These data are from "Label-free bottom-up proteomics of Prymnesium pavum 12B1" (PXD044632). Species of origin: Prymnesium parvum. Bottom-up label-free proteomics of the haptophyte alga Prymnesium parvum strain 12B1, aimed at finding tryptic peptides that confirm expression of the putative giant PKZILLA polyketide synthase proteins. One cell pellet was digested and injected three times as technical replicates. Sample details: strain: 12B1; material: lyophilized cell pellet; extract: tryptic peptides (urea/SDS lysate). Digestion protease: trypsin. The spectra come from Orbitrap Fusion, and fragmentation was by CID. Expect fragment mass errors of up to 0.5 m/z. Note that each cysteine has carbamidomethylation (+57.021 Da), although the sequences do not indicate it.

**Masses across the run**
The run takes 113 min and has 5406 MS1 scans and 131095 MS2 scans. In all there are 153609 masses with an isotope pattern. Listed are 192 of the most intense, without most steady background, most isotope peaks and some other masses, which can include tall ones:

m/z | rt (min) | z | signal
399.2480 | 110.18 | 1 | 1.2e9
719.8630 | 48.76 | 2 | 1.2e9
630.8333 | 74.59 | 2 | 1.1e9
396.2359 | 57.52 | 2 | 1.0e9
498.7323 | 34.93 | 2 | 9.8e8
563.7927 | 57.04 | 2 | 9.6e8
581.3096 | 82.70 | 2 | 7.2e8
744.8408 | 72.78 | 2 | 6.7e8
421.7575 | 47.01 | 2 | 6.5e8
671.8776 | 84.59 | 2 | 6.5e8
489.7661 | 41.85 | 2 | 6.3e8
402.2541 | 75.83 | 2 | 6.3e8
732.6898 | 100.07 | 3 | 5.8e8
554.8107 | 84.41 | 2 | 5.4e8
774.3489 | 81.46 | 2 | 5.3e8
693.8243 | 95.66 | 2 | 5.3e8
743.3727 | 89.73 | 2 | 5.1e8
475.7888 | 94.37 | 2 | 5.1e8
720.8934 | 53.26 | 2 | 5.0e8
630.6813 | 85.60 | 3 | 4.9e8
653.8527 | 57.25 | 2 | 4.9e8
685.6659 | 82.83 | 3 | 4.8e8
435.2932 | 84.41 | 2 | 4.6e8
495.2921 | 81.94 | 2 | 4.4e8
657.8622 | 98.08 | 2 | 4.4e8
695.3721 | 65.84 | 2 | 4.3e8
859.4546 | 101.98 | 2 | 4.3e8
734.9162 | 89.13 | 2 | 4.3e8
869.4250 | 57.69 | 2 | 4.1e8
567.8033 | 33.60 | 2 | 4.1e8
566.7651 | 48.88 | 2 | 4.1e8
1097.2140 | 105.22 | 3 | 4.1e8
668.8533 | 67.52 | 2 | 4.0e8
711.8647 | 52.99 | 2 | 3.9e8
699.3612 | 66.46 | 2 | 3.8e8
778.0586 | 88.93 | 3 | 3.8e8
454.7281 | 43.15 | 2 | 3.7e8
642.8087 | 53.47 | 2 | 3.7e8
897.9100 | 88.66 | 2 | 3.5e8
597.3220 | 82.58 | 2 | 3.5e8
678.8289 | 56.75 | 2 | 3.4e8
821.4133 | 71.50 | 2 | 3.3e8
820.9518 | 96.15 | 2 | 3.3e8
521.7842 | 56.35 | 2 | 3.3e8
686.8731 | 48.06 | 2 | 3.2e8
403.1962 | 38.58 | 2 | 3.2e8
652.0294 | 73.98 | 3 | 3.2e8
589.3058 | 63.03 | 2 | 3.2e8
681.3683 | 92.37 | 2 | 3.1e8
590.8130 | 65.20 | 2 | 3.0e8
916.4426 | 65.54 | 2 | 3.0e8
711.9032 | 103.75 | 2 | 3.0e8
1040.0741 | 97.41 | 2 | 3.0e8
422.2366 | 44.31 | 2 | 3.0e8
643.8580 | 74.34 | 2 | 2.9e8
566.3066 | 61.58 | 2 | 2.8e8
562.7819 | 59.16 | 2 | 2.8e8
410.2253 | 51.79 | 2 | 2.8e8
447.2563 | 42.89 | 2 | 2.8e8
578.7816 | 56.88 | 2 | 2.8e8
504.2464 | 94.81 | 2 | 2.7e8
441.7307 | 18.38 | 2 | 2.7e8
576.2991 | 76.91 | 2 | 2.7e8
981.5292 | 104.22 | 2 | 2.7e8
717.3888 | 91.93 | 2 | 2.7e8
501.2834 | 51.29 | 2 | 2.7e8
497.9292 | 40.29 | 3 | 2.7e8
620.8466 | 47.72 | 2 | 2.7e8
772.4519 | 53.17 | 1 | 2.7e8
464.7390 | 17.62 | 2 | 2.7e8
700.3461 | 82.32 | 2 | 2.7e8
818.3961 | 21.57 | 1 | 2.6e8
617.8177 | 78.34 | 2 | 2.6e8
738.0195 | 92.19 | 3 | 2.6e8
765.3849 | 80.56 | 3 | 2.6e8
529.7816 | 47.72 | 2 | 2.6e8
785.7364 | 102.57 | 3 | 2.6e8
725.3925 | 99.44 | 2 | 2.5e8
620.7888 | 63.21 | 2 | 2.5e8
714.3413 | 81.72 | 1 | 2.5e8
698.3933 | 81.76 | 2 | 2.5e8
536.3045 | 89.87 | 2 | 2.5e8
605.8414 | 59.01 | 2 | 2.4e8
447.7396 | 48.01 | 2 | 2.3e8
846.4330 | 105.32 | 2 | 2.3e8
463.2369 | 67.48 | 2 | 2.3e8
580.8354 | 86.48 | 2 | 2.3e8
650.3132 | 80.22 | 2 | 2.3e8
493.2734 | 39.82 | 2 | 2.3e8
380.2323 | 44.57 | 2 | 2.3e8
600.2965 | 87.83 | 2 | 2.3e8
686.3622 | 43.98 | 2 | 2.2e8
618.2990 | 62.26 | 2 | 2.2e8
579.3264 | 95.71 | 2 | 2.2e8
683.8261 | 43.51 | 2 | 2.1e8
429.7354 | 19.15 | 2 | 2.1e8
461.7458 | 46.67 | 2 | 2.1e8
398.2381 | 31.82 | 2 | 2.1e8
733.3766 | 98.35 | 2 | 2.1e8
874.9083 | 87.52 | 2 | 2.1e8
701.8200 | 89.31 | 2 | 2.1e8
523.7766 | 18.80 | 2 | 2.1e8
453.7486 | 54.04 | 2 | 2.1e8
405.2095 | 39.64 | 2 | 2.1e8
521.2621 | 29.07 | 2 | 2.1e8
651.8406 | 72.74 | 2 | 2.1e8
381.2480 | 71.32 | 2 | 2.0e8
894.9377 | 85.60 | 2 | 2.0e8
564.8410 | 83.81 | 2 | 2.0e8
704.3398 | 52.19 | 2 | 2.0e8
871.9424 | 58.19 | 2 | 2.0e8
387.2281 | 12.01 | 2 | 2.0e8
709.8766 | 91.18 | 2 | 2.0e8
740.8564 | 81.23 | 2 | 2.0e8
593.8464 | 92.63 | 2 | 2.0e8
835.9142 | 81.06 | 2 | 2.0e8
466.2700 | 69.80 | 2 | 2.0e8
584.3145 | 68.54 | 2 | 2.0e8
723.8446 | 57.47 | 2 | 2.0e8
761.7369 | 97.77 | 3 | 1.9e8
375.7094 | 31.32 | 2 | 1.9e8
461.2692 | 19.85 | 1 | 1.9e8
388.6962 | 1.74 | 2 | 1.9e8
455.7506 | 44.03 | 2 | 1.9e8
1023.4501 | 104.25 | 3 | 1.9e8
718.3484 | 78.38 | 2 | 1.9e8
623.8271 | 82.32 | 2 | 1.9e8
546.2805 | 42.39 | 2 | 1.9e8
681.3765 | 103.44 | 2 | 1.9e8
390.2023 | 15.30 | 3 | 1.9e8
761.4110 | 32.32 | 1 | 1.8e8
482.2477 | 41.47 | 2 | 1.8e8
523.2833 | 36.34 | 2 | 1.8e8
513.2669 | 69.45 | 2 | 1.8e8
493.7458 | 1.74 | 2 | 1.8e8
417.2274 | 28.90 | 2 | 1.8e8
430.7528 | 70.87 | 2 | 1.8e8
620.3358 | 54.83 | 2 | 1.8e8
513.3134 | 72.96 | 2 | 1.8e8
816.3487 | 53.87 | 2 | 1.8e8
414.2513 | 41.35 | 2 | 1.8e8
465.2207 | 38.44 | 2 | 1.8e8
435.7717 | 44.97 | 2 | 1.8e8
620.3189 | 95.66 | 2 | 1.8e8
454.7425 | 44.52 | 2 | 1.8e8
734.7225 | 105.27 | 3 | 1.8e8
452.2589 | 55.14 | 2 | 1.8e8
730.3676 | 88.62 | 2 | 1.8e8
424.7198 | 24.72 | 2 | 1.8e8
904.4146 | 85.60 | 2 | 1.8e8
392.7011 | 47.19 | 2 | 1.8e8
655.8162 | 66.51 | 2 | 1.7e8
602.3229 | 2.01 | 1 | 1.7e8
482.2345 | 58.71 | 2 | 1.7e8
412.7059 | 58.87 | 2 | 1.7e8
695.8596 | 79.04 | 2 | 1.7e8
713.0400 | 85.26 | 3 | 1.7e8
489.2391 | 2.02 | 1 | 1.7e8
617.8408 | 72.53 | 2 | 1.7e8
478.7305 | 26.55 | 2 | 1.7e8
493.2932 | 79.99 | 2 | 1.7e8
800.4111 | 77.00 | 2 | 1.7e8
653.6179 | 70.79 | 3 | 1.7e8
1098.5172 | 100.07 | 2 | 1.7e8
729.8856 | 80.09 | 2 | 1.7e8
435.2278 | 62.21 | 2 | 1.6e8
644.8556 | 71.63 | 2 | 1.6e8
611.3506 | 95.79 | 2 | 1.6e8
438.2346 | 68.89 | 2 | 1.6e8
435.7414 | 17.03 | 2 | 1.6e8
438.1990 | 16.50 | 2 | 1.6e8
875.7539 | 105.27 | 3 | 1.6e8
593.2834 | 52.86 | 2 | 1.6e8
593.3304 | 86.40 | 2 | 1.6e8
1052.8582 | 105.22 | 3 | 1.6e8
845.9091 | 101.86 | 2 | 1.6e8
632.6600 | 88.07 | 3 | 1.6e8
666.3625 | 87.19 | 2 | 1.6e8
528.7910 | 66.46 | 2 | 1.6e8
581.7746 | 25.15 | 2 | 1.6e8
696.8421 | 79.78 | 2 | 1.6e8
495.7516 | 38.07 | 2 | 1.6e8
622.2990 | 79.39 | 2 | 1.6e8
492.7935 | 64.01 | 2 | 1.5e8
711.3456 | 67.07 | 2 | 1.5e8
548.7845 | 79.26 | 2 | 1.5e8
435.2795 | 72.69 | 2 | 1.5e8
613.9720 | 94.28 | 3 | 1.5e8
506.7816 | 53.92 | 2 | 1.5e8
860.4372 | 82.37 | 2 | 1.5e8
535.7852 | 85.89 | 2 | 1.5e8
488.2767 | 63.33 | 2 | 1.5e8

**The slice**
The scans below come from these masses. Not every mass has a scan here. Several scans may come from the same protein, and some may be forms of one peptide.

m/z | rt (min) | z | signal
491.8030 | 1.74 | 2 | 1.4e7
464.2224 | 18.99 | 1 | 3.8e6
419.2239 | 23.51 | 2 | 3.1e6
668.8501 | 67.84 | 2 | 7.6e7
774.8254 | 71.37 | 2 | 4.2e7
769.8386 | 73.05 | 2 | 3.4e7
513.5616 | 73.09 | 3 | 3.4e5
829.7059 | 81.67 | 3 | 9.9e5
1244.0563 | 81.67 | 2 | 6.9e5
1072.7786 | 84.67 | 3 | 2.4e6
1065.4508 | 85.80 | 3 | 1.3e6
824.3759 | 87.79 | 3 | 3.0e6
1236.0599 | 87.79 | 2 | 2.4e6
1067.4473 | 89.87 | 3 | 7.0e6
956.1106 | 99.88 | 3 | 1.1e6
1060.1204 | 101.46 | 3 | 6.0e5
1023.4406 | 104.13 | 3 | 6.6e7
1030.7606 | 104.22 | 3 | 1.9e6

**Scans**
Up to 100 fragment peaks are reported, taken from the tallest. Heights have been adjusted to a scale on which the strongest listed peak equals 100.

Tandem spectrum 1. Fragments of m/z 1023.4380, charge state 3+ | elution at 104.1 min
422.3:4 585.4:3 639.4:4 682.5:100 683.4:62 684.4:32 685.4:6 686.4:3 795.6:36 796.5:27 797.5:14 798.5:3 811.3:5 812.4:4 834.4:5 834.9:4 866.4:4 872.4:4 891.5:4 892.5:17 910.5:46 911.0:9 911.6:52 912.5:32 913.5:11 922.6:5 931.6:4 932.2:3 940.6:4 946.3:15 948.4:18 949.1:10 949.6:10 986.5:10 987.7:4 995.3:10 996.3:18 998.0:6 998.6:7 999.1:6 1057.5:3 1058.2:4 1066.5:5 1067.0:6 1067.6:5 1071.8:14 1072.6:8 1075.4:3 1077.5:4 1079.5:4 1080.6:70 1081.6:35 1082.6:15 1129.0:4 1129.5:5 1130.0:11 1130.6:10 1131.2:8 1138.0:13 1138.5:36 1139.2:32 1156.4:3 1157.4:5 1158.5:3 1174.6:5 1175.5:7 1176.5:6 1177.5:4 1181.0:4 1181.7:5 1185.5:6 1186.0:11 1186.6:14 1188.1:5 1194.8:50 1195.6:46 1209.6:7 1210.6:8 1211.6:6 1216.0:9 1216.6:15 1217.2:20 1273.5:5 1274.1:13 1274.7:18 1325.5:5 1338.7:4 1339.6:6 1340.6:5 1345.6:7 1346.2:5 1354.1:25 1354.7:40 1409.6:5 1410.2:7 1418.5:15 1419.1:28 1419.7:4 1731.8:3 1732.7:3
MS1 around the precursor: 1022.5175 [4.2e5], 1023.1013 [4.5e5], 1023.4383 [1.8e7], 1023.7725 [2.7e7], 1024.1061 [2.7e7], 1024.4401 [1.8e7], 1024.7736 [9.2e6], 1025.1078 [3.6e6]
Peptide: SFECDGDTYVLDKAEEEGIDLPYSCR
P(correct): 0.99
Annotation:
mz,ion
422.3,y3
585.4,y4
639.4,b5
682.5,y5
795.6,y6
891.5,y15 2+
892.5,y7-H2O
910.5,y7
948.4,y16 2+
995.3,b17 2+
1057.5,b9-H2O
1080.6,y9
1081.6,y9 M+1
1130.0,y19 2+
1138.0,b20 2+
1174.6,b10
1209.6,y10
1216.0,y21 2+
1338.7,y11

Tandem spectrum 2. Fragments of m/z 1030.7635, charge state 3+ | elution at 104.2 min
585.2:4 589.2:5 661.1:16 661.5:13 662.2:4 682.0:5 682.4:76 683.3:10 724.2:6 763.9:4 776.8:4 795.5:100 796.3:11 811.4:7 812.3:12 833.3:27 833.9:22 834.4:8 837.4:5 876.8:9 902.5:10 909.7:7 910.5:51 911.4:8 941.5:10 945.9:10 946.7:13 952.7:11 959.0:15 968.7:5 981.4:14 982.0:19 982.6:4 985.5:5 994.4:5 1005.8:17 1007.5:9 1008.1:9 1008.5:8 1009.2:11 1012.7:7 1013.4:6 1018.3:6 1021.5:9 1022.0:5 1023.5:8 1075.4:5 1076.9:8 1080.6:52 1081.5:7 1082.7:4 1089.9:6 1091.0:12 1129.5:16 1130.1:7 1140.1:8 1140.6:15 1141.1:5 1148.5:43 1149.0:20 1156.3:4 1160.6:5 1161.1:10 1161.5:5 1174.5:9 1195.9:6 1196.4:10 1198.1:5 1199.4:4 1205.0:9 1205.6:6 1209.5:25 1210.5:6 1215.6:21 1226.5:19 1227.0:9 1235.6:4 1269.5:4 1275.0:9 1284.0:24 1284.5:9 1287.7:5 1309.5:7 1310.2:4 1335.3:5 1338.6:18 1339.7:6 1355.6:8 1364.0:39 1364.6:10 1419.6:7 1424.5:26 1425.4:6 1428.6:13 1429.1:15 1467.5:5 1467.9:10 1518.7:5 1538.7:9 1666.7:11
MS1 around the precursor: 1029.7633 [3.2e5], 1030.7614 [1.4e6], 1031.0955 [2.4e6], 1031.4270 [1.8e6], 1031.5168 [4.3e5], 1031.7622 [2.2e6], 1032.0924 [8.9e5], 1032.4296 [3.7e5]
Compared with scan 1, the neutral mass is about 21.98 Da heavier. Recurring here: that scan's b10, y4, y5, y6, y7, y9, y10 and y11. Moved by the same mass, divided by the ion's charge: that scan's b17 2+ to 1005.8, b20 2+ to 1148.5, y15 2+ to 902.5, y16 2+ to 959.0, y19 2+ to 1140.6.
Peptide: SFECDGDTYVLDKAEEEGIDLPYSCR and a sodium ion in place of a proton (+21.982 Da), position not fixed by the fragments
P(correct): 0.90
Annotation:
mz,ion
585.2,y4
682.4,y5
683.3,y5 M+1
776.8,b13 2+
795.5,y6
796.3,y6 M+1
811.4,b7
812.3,b14 2+ or y21-H2O 3+
833.9,y14 2+
876.8,b15 2+
902.5,y15 2+
910.5,y7
911.4,y7 M+1
941.5,b16 2+
959.0,y16 2+
1005.8,b17 2+
1023.5,y8
1075.4,b9
1080.6,y9
1081.5,y9 M+1
1091.0,b19 2+
1140.6,y19 2+
1148.5,b20 2+
1174.5,b10
1198.1,y20 2+
1205.0,b21 2+
1209.5,y10
1210.5,y10 M+1
1226.5,y21 2+
1269.5,b11-H2O
1284.0,y22 2+
1287.7,b11
1335.3,b23 2+
1338.6,y11
1339.7,y11 M+1
1364.0,y23 2+
1424.5,b12
1425.4,b12 M+1
1428.6,y24 2+
1538.7,y13
1666.7,y14

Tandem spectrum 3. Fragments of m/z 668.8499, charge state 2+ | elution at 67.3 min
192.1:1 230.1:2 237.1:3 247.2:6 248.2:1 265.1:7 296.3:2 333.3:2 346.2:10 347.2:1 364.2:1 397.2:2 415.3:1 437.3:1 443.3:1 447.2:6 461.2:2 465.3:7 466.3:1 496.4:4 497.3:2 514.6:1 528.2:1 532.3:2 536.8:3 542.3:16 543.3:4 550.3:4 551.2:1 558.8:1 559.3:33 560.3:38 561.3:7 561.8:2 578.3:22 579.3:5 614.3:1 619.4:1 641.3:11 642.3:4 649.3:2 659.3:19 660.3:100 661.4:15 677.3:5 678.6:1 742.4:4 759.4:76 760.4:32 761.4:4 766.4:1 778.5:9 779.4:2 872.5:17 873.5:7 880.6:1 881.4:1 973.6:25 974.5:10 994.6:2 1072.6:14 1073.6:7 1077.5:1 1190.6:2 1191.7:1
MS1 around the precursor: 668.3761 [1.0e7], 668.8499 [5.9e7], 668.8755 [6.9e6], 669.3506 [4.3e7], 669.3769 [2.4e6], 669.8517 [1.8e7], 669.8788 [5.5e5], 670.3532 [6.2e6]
Peptide: YTVTLVTPEGEK
P(correct): 0.99
Annotation:
mz,ion
237.1,a2
247.2,b2-H2O
265.1,b2
346.2,b3-H2O
447.2,b4-H2O
465.3,b4
466.3,b4 M+1
536.8,y10 2+
542.3,y5-NH3
543.3,y5-NH3 M+1
550.3,a5
559.3,y5
560.3,b5-H2O
578.3,b5
579.3,b5 M+1
659.3,b6-H2O
677.3,b6
742.4,y7-NH3
759.4,y7
760.4,y7 M+1
778.5,b7
779.4,b7 M+1
872.5,y8
873.5,y8 M+1
973.6,y9
974.5,y9 M+1
1072.6,y10
1073.6,y10 M+1
1190.6,b11
1191.7,b11 M+1

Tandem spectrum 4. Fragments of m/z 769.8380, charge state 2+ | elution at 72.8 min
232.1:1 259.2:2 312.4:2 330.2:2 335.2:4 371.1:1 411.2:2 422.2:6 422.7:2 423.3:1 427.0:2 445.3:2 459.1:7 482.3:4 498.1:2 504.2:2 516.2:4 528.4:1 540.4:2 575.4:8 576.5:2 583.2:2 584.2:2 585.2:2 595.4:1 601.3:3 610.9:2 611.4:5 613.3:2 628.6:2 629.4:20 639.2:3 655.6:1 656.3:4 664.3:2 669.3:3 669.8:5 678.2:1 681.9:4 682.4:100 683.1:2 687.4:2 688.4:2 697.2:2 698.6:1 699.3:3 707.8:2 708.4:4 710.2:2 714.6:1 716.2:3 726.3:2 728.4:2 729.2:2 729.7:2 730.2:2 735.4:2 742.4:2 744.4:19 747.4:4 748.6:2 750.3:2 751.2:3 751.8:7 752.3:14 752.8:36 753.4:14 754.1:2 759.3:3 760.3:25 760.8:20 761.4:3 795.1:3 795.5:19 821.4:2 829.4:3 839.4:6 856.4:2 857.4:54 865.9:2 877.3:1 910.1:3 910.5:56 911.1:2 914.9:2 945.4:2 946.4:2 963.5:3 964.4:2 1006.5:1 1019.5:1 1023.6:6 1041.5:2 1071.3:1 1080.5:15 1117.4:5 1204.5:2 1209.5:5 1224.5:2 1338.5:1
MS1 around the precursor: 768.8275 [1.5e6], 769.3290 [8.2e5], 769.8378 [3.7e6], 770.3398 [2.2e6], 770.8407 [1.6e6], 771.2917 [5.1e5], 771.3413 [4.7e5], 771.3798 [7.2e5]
Relative to scan 1, the neutral mass is about 1529.63 Da lighter. The peaks in common include that scan's y3, y5, y6, y7 and y9.
Peptide: AEEEGIDLPYSCR
P(correct): 0.99
Annotation:
mz,ion
335.2,y2
422.2,y3
459.1,b4
516.2,b5
611.4,b6-H2O
629.4,b6
669.8,y11 2+
682.4,y5
726.3,b7-H2O
744.4,b7
760.8,parent-H2O 2+
795.5,y6
839.4,b8-H2O
857.4,b8
910.5,y7
1023.6,y8
1080.5,y9
1117.4,b10
1204.5,b11

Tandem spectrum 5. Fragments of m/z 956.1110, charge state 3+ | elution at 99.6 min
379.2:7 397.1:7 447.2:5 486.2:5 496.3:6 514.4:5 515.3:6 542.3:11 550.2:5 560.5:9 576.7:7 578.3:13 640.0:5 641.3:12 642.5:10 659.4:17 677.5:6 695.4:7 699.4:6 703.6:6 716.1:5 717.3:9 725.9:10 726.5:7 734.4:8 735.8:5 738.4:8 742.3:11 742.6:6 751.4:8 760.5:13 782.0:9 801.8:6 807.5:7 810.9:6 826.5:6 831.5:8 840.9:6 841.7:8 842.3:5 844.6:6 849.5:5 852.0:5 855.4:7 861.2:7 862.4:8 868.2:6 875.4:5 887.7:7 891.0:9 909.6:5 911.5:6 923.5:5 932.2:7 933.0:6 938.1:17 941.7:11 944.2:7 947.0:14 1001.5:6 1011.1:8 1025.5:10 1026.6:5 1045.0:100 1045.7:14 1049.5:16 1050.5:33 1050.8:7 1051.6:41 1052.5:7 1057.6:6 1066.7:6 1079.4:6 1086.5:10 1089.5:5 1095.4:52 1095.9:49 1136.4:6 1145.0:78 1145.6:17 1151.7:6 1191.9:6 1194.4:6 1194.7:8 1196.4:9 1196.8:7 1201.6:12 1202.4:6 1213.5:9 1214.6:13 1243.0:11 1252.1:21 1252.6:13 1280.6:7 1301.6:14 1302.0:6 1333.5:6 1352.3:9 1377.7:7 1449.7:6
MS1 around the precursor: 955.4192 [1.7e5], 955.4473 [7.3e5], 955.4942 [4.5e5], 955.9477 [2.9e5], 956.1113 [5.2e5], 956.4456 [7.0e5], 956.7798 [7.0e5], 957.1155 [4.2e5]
Compared with scan 3, this peptide measures about 1529.63 Da heavier. Recurring here: that scan's b5 and b6. Moved by the same mass, divided by the ion's charge: scan 3's y10 2+ to 1301.6 (y23 2+ here).
Peptide: YTVTLVTPEGEKSFECDGDTYVLDK
P(correct): 0.99
Annotation:
mz,ion
578.3,b5
659.4,b6-H2O
677.5,b6
738.4,y6
760.5,b7-H2O
875.4,b8
1025.5,y9
1026.6,y9 M+1
1045.0,y18 2+
1086.5,y19-H2O 2+
1095.4,y19 2+
1145.0,y20 2+
1201.6,y21 2+
1252.1,y22 2+
1301.6,y23 2+
1352.3,y24 2+

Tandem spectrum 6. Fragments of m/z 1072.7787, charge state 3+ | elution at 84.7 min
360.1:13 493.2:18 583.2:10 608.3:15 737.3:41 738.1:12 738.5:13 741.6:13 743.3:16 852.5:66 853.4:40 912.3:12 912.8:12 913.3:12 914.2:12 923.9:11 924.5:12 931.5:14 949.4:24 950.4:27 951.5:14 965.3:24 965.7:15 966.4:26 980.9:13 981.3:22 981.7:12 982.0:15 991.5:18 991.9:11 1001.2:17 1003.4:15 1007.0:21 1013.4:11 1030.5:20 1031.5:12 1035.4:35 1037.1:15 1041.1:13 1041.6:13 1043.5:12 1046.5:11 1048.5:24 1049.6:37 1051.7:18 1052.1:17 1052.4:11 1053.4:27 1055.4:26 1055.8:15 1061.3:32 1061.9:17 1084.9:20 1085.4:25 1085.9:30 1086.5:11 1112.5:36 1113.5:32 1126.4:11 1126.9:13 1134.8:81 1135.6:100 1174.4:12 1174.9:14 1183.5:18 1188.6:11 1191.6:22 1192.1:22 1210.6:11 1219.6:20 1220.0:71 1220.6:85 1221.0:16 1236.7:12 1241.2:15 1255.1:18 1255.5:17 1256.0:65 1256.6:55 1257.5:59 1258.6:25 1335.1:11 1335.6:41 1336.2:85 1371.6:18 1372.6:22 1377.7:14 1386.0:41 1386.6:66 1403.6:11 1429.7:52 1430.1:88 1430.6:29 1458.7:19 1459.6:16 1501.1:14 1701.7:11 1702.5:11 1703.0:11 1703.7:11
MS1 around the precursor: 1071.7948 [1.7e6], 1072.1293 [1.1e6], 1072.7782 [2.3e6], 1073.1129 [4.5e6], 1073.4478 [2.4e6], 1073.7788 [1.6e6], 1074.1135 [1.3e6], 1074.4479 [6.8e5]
Peptide: AGACSTCAGIVTSGTVDQSDGSFLDEDQM[Oxidation]AK + a sodium ion in place of a proton (+21.982 Da) (site open)
P(correct): 0.90
Annotation:
mz,ion
360.1,b4
493.2,y4
608.3,y5
737.3,y6
852.5,y7
853.4,y7 M+1
912.3,y16 2+
931.5,b10-H2O
949.4,b10
965.3,y8
980.9,b20 2+
1030.5,b11-H2O
1031.5,b11-H2O M+1
1048.5,b11
1085.4,y20 2+
1112.5,y9
1113.5,y9 M+1
1126.4,b23 2+
1134.8,y21 2+
1220.0,y23 2+
1236.7,b13
1255.1,y24 2+
1256.6,y11
1335.6,y25 2+
1371.6,y12
1386.0,y26 2+
1458.7,y13
1459.6,y13 M+1

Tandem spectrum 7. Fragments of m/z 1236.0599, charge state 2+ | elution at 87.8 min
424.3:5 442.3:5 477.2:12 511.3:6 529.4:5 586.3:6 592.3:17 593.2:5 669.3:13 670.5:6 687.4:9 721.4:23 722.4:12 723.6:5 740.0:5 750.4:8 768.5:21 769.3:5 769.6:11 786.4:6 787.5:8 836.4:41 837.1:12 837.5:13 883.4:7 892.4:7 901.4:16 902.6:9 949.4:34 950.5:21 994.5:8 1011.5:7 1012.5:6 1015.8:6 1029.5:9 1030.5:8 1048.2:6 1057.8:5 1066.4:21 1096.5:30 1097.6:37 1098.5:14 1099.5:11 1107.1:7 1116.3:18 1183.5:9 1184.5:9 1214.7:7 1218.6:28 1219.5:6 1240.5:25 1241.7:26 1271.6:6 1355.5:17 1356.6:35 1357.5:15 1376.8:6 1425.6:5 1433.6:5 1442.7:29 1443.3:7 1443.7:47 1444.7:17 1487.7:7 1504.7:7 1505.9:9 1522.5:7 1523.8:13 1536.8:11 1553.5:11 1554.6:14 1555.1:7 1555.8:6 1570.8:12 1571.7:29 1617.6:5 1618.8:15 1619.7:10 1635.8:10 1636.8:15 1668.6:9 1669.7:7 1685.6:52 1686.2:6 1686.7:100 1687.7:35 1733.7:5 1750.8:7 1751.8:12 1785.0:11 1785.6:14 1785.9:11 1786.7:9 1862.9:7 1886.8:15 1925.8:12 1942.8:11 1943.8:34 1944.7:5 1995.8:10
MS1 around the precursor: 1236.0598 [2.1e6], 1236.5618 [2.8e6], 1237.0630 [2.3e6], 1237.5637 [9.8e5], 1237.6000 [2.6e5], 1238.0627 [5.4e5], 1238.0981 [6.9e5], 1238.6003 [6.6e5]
Peptide: AGIVTSGTVDQSDGSFLDEDQMAK
P(correct): 0.99
Annotation:
mz,ion
424.3,b5-H2O
442.3,b5
477.2,y4
511.3,b6-H2O
529.4,b6
586.3,b7
592.3,y5
593.2,y5 M+1
669.3,b8-H2O
670.5,b8-H2O M+1
687.4,b8
721.4,y6
722.4,y6 M+1
768.5,b9-H2O
769.3,b9-H2O M+1
786.4,b9
836.4,y7
883.4,b10-H2O
901.4,b10
902.6,b10 M+1
949.4,y8
950.5,y8 M+1
1011.5,b11-H2O
1029.5,b11
1030.5,b11 M+1
1066.4,y20 2+
1096.5,y9
1183.5,y10
1240.5,y11
1271.6,b14-NH3
1355.5,y12
1425.6,y13-NH3
1442.7,y13
1504.7,b16-H2O
1522.5,b16
1553.5,y14-NH3
1570.8,y14
1617.6,b17-H2O
1635.8,b17
1668.6,y15-NH3
1669.7,y15-NH3 M+1
1685.6,y15
1733.7,b18-NH3
1750.8,b18
1862.9,b19-NH3
1925.8,y18-NH3
1942.8,y18

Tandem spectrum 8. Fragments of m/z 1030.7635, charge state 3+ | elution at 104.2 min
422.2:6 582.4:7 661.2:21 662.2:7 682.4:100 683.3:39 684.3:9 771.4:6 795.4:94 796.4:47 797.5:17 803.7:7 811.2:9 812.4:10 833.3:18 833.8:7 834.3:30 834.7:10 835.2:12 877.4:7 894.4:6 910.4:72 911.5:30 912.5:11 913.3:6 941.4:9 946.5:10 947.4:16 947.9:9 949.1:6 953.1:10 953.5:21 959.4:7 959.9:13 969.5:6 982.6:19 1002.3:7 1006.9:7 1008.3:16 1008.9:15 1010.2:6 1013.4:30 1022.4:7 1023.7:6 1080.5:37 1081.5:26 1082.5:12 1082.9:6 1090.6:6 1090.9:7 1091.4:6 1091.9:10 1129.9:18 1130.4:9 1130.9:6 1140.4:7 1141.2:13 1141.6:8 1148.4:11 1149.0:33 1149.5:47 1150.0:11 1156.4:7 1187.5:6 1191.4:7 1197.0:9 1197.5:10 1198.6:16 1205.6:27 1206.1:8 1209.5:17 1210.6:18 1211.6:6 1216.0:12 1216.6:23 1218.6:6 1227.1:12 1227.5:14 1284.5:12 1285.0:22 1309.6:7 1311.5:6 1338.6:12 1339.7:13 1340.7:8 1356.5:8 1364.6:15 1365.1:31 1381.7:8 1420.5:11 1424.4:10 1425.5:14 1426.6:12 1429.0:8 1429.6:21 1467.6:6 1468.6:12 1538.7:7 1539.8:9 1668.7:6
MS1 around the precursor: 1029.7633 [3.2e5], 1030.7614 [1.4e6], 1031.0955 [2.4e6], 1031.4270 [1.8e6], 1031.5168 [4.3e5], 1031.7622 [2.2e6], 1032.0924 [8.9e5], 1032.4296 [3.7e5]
Same precursor as scan 2 and at about the same time. A modification may sit on another residue here, which would move the fragments between the two sites. Shared peaks include that scan's y7, y8, y9, y10, y11, y13, y14 2+ and y22 2+.
Peptide: SFECDGDTYVLDKAEEEGIDLPYSCR + a sodium ion in place of a proton (+21.982 Da) (site open)
P(correct): 0.90
Annotation:
mz,ion
422.2,y3
661.2,b5
662.2,b5 M+1
682.4,y5
683.3,y5 M+1
795.4,y6
796.4,y6 M+1
812.4,b14 2+
833.3,b7
834.3,y14 2+
910.4,y7
911.5,y7 M+1
941.4,b16 2+
947.9,y16 2+
1023.7,y8
1080.5,y9
1081.5,y9 M+1
1090.9,b19 2+
1129.9,y19 2+
1148.4,b20 2+
1209.5,y10
1216.0,y21 2+
1284.5,y22 2+
1309.6,b11
1338.6,y11
1339.7,y11 M+1
1364.6,y23 2+
1424.4,b12
1467.6,y12
1538.7,y13
1539.8,y13 M+1

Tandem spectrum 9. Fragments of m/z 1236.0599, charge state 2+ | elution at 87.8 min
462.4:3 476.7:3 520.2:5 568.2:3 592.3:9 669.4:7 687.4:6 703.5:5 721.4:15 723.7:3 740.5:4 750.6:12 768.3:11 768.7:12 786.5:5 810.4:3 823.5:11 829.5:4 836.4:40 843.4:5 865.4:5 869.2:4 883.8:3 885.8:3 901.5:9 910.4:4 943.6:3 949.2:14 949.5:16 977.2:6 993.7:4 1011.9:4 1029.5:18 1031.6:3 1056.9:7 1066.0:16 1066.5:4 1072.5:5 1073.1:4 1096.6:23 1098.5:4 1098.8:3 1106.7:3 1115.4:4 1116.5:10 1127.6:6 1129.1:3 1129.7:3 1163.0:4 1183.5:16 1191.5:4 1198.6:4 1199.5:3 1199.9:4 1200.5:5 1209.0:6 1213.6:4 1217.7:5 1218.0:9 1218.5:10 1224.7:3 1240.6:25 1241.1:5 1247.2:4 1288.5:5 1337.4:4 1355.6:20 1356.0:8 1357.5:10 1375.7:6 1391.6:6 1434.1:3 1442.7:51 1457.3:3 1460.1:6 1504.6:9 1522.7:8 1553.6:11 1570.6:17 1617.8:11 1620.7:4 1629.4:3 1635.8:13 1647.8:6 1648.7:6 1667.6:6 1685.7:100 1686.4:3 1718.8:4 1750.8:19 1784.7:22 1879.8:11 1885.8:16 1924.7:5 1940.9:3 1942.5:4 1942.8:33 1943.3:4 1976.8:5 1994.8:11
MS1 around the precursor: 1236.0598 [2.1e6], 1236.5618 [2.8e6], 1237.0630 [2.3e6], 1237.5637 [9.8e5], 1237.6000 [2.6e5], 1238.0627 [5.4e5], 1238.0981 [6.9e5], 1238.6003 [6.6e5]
The same precursor as scan 7 and at about the same time. The peaks in common include that scan's y10, y11, y12, y13, y14, y15, y18 and y20 2+.
Peptide: AGIVTSGTVDQSDGSFLDEDQMAK
P(correct): 0.99
Annotation:
mz,ion
568.2,b7-H2O
592.3,y5
687.4,b8
721.4,y6
768.3,b9-H2O
786.5,b9
836.4,y7
843.4,y15 2+
901.5,b10
943.6,y17 2+
949.5,y8
1029.5,b11
1066.0,y20 2+
1096.6,y9
1098.5,b12-H2O
1116.5,b12
1183.5,y10
1213.6,b13-H2O
1240.6,y11
1288.5,b14
1355.6,y12
1375.7,b15
1442.7,y13
1504.6,b16-H2O
1522.7,b16
1553.6,y14-NH3
1570.6,y14
1617.8,b17-H2O
1635.8,b17
1667.6,y15-H2O
1685.7,y15
1750.8,b18
1784.7,y16
1879.8,b19
1885.8,y17
1942.8,y18
1976.8,b20-H2O
1994.8,b20

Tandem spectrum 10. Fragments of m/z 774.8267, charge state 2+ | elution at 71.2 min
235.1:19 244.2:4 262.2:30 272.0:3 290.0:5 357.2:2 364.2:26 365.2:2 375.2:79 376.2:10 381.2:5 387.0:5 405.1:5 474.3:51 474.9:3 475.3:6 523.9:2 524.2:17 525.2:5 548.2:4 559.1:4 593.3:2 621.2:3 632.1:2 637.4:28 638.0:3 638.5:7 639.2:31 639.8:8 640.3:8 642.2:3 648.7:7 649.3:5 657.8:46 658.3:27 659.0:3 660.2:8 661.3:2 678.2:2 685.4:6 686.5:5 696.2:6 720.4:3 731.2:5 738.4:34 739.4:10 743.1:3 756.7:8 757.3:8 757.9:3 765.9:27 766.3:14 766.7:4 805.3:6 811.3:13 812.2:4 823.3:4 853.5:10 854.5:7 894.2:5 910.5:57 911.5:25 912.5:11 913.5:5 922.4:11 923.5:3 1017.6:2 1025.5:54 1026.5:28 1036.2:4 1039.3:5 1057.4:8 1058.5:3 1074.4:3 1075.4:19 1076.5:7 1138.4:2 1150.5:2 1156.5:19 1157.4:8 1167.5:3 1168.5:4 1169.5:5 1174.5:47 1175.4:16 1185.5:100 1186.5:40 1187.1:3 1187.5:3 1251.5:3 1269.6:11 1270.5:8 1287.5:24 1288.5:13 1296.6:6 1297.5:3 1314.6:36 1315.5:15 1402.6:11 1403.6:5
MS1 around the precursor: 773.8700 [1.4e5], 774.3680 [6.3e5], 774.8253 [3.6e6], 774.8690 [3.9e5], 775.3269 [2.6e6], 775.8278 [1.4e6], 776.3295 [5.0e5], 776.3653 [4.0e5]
Compared with scan 5, this peptide measures about 1317.67 Da lighter. Recurring here: scan 5's y6 and y9. Shifted by that mass, divided by the ion's charge: scan 5's y22 2+ to 593.3 (y10 2+ here).
Peptide: SFECDGDTYVLDK
P(correct): 0.99
Annotation:
mz,ion
235.1,b2
244.2,y2-H2O
262.2,y2
357.2,y3-H2O
364.2,b3
365.2,b3 M+1
375.2,y3
376.2,y3 M+1
474.3,y4
524.2,b4
525.2,b4 M+1
593.3,y10 2+
621.2,b5-H2O
637.4,y5
639.2,b5
657.8,y11 2+
678.2,b6-H2O
696.2,b6
720.4,y6-H2O
738.4,y6
739.4,y6 M+1
765.9,parent-H2O 2+
811.3,b7
812.2,b7 M+1
853.5,y7
854.5,y7 M+1
894.2,b8-H2O
910.5,y8
911.5,y8 M+1
1025.5,y9
1026.5,y9 M+1
1057.4,b9-H2O
1058.5,b9-H2O M+1
1075.4,b9
1076.5,b9 M+1
1156.5,b10-H2O
1157.4,b10-H2O M+1
1167.5,y10-H2O
1168.5,y10-NH3
1174.5,b10
1175.4,b10 M+1
1185.5,y10
1186.5,y10 M+1
1269.6,b11-H2O
1270.5,b11-H2O M+1
1287.5,b11
1288.5,b11 M+1
1296.6,y11-H2O
1314.6,y11
1315.5,y11 M+1
1402.6,b12
1403.6,b12 M+1

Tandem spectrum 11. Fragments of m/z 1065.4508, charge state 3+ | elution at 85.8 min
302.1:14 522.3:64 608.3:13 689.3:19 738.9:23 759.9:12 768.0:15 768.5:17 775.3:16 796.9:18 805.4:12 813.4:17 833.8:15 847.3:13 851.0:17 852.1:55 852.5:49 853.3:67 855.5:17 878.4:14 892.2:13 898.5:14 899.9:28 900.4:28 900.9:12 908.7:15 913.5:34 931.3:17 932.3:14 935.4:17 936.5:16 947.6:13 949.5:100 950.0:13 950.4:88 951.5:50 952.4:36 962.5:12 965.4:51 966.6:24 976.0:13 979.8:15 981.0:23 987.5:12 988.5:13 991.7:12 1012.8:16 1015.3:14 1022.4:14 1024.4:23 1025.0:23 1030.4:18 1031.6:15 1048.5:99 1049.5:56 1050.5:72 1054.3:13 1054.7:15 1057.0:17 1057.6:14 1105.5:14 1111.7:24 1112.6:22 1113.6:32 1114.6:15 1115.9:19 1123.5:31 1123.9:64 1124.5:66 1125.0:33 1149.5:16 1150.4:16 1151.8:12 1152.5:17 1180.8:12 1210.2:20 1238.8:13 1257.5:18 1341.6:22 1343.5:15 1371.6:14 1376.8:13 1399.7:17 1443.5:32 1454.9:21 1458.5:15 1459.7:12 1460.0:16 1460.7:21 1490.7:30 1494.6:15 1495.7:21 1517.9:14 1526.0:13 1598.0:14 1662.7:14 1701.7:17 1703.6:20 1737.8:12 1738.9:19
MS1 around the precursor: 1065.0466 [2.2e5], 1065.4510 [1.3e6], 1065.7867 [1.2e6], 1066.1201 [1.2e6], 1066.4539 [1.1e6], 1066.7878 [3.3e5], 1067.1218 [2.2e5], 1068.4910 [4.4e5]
Against scan 6, this peptide measures about 21.98 Da lighter. Shared peaks include that scan's b10, b11, y5, y7, y8, y12 and y13. Shifted by that mass, divided by the ion's charge: that scan's y21 2+ to 1123.9.
Peptide: AGACSTCAGIVTSGTVDQSDGSFLDEDQM[Oxidation]AK
P(correct): 0.90
Annotation:
mz,ion
608.3,y5
805.4,b17 2+
852.5,y7
949.5,b10
965.4,y8
1048.5,b11
1049.5,b11 M+1
1123.9,y21 2+
1149.5,b12
1371.6,y12
1458.5,y13
1459.7,y13 M+1
1701.7,y15

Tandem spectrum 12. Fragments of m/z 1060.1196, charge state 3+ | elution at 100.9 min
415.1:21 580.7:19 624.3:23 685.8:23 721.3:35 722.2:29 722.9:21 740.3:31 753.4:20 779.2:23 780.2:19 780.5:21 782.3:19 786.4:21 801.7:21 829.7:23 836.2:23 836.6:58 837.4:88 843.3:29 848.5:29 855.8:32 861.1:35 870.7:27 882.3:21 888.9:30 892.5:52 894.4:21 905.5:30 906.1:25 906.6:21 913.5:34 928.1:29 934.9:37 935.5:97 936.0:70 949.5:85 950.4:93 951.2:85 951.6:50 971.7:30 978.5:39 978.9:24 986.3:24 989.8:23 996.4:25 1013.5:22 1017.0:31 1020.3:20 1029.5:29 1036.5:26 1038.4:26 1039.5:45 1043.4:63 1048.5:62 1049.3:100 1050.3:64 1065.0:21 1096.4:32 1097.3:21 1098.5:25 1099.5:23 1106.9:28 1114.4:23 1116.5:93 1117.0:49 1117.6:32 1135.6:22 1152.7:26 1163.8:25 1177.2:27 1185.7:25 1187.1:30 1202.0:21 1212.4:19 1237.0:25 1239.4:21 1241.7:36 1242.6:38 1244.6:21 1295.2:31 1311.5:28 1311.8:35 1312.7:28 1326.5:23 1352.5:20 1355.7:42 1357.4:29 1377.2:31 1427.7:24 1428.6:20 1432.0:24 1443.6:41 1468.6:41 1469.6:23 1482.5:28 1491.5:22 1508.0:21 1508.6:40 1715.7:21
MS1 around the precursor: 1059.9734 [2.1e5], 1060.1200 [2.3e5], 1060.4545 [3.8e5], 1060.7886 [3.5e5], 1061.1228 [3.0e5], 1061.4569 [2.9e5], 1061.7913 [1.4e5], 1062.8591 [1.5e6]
Relative to scan 11, the neutral mass is about 15.99 Da lighter. Shared peaks include that scan's b11. Moved by the same mass: scan 11's y7 to 836.6, y12 to 1355.7.
Peptide: AGACSTCAGIVTSGTVDQSDGSFLDEDQMAK
P(correct): 0.90
Annotation:
mz,ion
721.3,y6
779.2,b8
836.6,y7
843.3,y15 2+
949.5,y8 or b10
1048.5,b11
1096.4,y9
1097.3,y9 M+1
1355.7,y12

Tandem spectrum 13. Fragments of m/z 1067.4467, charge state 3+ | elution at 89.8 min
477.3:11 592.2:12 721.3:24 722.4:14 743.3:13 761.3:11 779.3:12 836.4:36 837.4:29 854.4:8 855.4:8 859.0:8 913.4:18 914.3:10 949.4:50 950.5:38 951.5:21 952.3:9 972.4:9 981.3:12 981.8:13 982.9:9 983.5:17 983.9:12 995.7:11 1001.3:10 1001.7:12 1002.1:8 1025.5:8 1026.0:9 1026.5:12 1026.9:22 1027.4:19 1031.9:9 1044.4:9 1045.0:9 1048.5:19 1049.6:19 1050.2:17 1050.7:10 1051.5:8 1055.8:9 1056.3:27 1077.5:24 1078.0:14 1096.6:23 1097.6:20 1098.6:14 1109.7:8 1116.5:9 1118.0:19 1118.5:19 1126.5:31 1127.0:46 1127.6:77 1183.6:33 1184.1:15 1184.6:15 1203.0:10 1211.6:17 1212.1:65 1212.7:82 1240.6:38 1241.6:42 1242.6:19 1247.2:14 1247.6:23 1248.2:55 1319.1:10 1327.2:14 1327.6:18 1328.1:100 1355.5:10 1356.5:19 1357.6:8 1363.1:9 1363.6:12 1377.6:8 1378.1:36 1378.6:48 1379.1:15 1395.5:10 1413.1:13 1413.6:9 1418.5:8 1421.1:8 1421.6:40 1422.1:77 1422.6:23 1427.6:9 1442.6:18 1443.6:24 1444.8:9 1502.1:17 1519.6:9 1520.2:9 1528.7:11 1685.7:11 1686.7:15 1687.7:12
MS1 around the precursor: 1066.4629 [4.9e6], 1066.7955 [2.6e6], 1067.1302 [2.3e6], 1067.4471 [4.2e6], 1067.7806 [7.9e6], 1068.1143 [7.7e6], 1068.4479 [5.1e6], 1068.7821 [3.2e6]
Relative to scan 6, the neutral mass is about 16.00 Da lighter. Recurring here: scan 6's b11. Shifted by that mass: that scan's y4 to 477.3, y5 to 592.2, y6 to 721.3, y9 to 1096.6, y11 to 1240.6.
Peptide: AGACSTCAGIVTSGTVDQSDGSFLDEDQMAK with a sodium ion in place of a proton (+21.982 Da); the site is not settled
P(correct): 0.90
Annotation:
mz,ion
477.3,y4
592.2,y5
721.3,y6
722.4,y6 M+1
761.3,b8-H2O
779.3,b8
836.4,y7 or b9
854.4,y15 2+
949.4,y8 or b10
1026.5,y19 2+
1048.5,b11
1096.6,y9
1097.6,y9 M+1
1126.5,y21 2+ or b23 2+
1183.6,y10
1211.6,y23 2+
1240.6,y11
1247.2,y24 2+
1327.2,y25 2+
1355.5,y12
1377.6,y26 2+
1421.1,y27 2+
1442.6,y13

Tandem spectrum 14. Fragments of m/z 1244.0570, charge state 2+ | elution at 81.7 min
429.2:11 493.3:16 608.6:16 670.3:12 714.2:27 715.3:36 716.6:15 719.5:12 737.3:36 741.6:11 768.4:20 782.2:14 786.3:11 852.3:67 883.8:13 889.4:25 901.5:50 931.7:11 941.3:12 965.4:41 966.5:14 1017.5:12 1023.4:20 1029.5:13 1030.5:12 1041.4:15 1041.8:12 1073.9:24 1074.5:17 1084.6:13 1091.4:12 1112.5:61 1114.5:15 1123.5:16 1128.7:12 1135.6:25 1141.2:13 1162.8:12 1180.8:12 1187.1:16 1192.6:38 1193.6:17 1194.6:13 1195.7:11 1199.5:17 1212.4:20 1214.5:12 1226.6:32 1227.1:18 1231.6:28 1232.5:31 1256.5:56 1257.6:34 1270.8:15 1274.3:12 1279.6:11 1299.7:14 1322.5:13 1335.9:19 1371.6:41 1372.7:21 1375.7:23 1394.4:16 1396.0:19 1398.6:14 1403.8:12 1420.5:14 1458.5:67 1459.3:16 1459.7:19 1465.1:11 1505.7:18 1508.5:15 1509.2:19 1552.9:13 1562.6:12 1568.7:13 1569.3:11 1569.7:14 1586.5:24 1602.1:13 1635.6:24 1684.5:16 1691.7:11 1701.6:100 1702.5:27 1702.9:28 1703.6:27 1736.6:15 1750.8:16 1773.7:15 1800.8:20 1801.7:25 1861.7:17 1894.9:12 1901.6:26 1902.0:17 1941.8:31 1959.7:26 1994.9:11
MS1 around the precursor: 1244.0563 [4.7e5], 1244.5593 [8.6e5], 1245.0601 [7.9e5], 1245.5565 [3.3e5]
Against scan 7, the neutral mass is about 15.99 Da heavier. Shared peaks include scan 7's b9, b10, b11 and b18. Moved by the same mass: that scan's y4 to 493.3, y6 to 737.3, y7 to 852.3, y8 to 965.4, y9 to 1112.5.
Peptide: AGIVTSGTVDQSDGSFLDEDQM[Oxidation]AK
P(correct): 0.99
Annotation:
mz,ion
493.3,y4
737.3,y6
768.4,b9-H2O
786.3,b9
852.3,y7
901.5,b10
965.4,y8
966.5,y8 M+1
1023.4,y19 2+
1029.5,b11
1073.9,y20 2+
1112.5,y9
1123.5,y21 2+
1199.5,y10
1214.5,b13-NH3
1231.6,b13
1256.5,y11
1257.6,y11 M+1
1371.6,y12
1372.7,y12 M+1
1375.7,b15
1458.5,y13
1505.7,b16-NH3
1568.7,y14-H2O
1586.5,y14
1701.6,y15
1702.5,y15 M+1
1750.8,b18
1800.8,y16
1801.7,y16 M+1
1941.8,y18-NH3
1994.9,b20

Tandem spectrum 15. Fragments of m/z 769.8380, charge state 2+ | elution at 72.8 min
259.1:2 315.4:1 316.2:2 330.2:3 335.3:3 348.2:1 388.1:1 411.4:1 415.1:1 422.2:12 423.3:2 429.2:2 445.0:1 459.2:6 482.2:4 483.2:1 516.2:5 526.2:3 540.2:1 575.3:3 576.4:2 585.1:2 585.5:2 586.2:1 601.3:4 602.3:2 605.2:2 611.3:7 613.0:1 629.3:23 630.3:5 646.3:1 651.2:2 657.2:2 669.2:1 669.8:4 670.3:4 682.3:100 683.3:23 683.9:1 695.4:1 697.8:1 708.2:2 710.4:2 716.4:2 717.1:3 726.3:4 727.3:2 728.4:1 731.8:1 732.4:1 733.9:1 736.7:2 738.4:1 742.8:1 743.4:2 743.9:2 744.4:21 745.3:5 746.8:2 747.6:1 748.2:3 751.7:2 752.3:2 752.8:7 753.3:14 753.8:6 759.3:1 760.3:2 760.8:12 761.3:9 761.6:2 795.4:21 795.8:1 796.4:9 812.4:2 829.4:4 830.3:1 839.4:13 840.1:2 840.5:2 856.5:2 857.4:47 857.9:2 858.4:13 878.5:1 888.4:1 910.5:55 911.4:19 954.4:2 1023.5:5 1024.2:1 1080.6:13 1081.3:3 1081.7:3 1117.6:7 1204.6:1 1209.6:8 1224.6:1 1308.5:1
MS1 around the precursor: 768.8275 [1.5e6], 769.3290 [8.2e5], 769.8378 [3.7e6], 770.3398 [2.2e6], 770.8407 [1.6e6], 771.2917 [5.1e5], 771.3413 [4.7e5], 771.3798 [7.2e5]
Same precursor as scan 4 and at about the same time. Recurring here: scan 4's y2, y3, y5, y6, y7, y8, y9 and y11 2+.
Peptide: AEEEGIDLPYSCR
P(correct): 0.99
Annotation:
mz,ion
330.2,b3
335.3,y2
422.2,y3
423.3,y3 M+1
459.2,b4
516.2,b5
601.3,a6
611.3,b6-H2O
629.3,b6
630.3,b6 M+1
669.8,y11 2+
682.3,y5
683.3,y5 M+1
716.4,a7
726.3,b7-H2O
727.3,b7-H2O M+1
744.4,b7
745.3,b7 M+1
760.8,parent-H2O 2+
795.4,y6
829.4,a8
839.4,b8-H2O
857.4,b8
910.5,y7
911.4,y7 M+1
954.4,b9
1023.5,y8
1080.6,y9
1117.6,b10
1209.6,y10

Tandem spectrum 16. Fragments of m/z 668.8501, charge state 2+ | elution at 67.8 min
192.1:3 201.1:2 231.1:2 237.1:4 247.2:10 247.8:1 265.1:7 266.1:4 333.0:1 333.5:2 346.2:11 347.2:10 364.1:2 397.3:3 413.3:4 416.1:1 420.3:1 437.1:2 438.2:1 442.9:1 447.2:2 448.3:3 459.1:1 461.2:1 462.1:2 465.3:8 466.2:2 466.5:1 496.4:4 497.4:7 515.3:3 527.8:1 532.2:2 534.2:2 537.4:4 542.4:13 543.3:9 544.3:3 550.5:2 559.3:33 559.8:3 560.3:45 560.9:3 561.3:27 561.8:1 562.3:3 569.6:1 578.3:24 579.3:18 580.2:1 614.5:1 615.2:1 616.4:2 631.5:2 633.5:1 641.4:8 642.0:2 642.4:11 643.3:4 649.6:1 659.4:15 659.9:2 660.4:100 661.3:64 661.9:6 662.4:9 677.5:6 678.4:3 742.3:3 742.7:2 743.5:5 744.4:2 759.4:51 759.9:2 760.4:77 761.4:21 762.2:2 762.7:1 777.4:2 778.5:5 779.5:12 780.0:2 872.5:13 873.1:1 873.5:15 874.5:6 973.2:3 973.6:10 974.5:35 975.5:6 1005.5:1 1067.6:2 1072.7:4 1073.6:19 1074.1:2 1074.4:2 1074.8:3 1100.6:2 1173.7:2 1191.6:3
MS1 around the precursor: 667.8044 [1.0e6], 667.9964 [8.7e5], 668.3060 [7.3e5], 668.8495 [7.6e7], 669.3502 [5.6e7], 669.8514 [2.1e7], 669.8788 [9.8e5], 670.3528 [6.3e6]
Same precursor as scan 3. The peaks in common include that scan's b5, b6, b7, y5, y7, y8, y9 and y10.
Peptide: YTVTLVTPEGEK
P(correct): 0.99
Annotation:
mz,ion
237.1,a2
247.2,b2-H2O
265.1,b2
346.2,b3-H2O
447.2,b4-H2O
448.3,b4-NH3
465.3,b4
466.2,b4 M+1
542.4,y5-NH3
550.5,a5
559.3,y5
560.3,b5-H2O
578.3,b5
642.4,y6-H2O
659.4,b6-H2O
677.5,b6
678.4,b6 M+1
742.3,y7-NH3
759.4,y7
760.4,b7-H2O
761.4,b7-H2O M+1
778.5,b7
872.5,y8
973.6,y9
1072.7,y10

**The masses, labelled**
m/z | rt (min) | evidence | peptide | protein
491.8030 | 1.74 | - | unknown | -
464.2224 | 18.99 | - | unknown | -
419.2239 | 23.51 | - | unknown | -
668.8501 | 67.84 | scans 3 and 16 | YTVTLVTPEGEK | Ferredoxin (A0AB34JKM0)
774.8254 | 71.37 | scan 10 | SFECDGDTYVLDK | Ferredoxin (A0AB34JKM0)
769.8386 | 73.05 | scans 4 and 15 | AEEEGIDLPYSCR | Ferredoxin (A0AB34JKM0)
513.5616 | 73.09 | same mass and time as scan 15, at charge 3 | AEEEGIDLPYSCR | Ferredoxin (A0AB34JKM0)
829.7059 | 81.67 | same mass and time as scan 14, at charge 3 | AGIVTSGTVDQSDGSFLDEDQM[Oxidation]AK | Ferredoxin (A0AB34JKM0)
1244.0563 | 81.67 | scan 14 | AGIVTSGTVDQSDGSFLDEDQM[Oxidation]AK | Ferredoxin (A0AB34JKM0)
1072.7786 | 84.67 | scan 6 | AGACSTCAGIVTSGTVDQSDGSFLDEDQM[Oxidation]AK with a sodium ion in place of a proton (+21.982 Da); the site is not settled | Ferredoxin (A0AB34JKM0)
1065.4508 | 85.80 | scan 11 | AGACSTCAGIVTSGTVDQSDGSFLDEDQM[Oxidation]AK | Ferredoxin (A0AB34JKM0)
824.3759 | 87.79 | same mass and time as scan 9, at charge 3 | AGIVTSGTVDQSDGSFLDEDQMAK | Ferredoxin (A0AB34JKM0)
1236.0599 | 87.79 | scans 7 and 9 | AGIVTSGTVDQSDGSFLDEDQMAK | Ferredoxin (A0AB34JKM0)
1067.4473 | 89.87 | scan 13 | AGACSTCAGIVTSGTVDQSDGSFLDEDQMAK with a sodium ion in place of a proton (+21.982 Da); the site is not settled | Ferredoxin (A0AB34JKM0)
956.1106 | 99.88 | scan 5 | YTVTLVTPEGEKSFECDGDTYVLDK | Ferredoxin (A0AB34JKM0)
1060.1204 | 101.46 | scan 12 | AGACSTCAGIVTSGTVDQSDGSFLDEDQMAK | Ferredoxin (A0AB34JKM0)
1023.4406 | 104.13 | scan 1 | SFECDGDTYVLDKAEEEGIDLPYSCR | Ferredoxin (A0AB34JKM0)
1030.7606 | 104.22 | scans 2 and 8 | SFECDGDTYVLDKAEEEGIDLPYSCR, carrying a sodium ion in place of a proton (+21.982 Da) at an undetermined site | Ferredoxin (A0AB34JKM0)

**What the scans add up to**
- Scans 1, 2, 3, 4, 5, 6, 7, 8, 9, 10, 11, 12, 13, 14, 15 and 16: 7 peptides of Ferredoxin (AB1Y20_021597, A0AB34JKM0). These scans cover residues 94-162 of its 187 residues.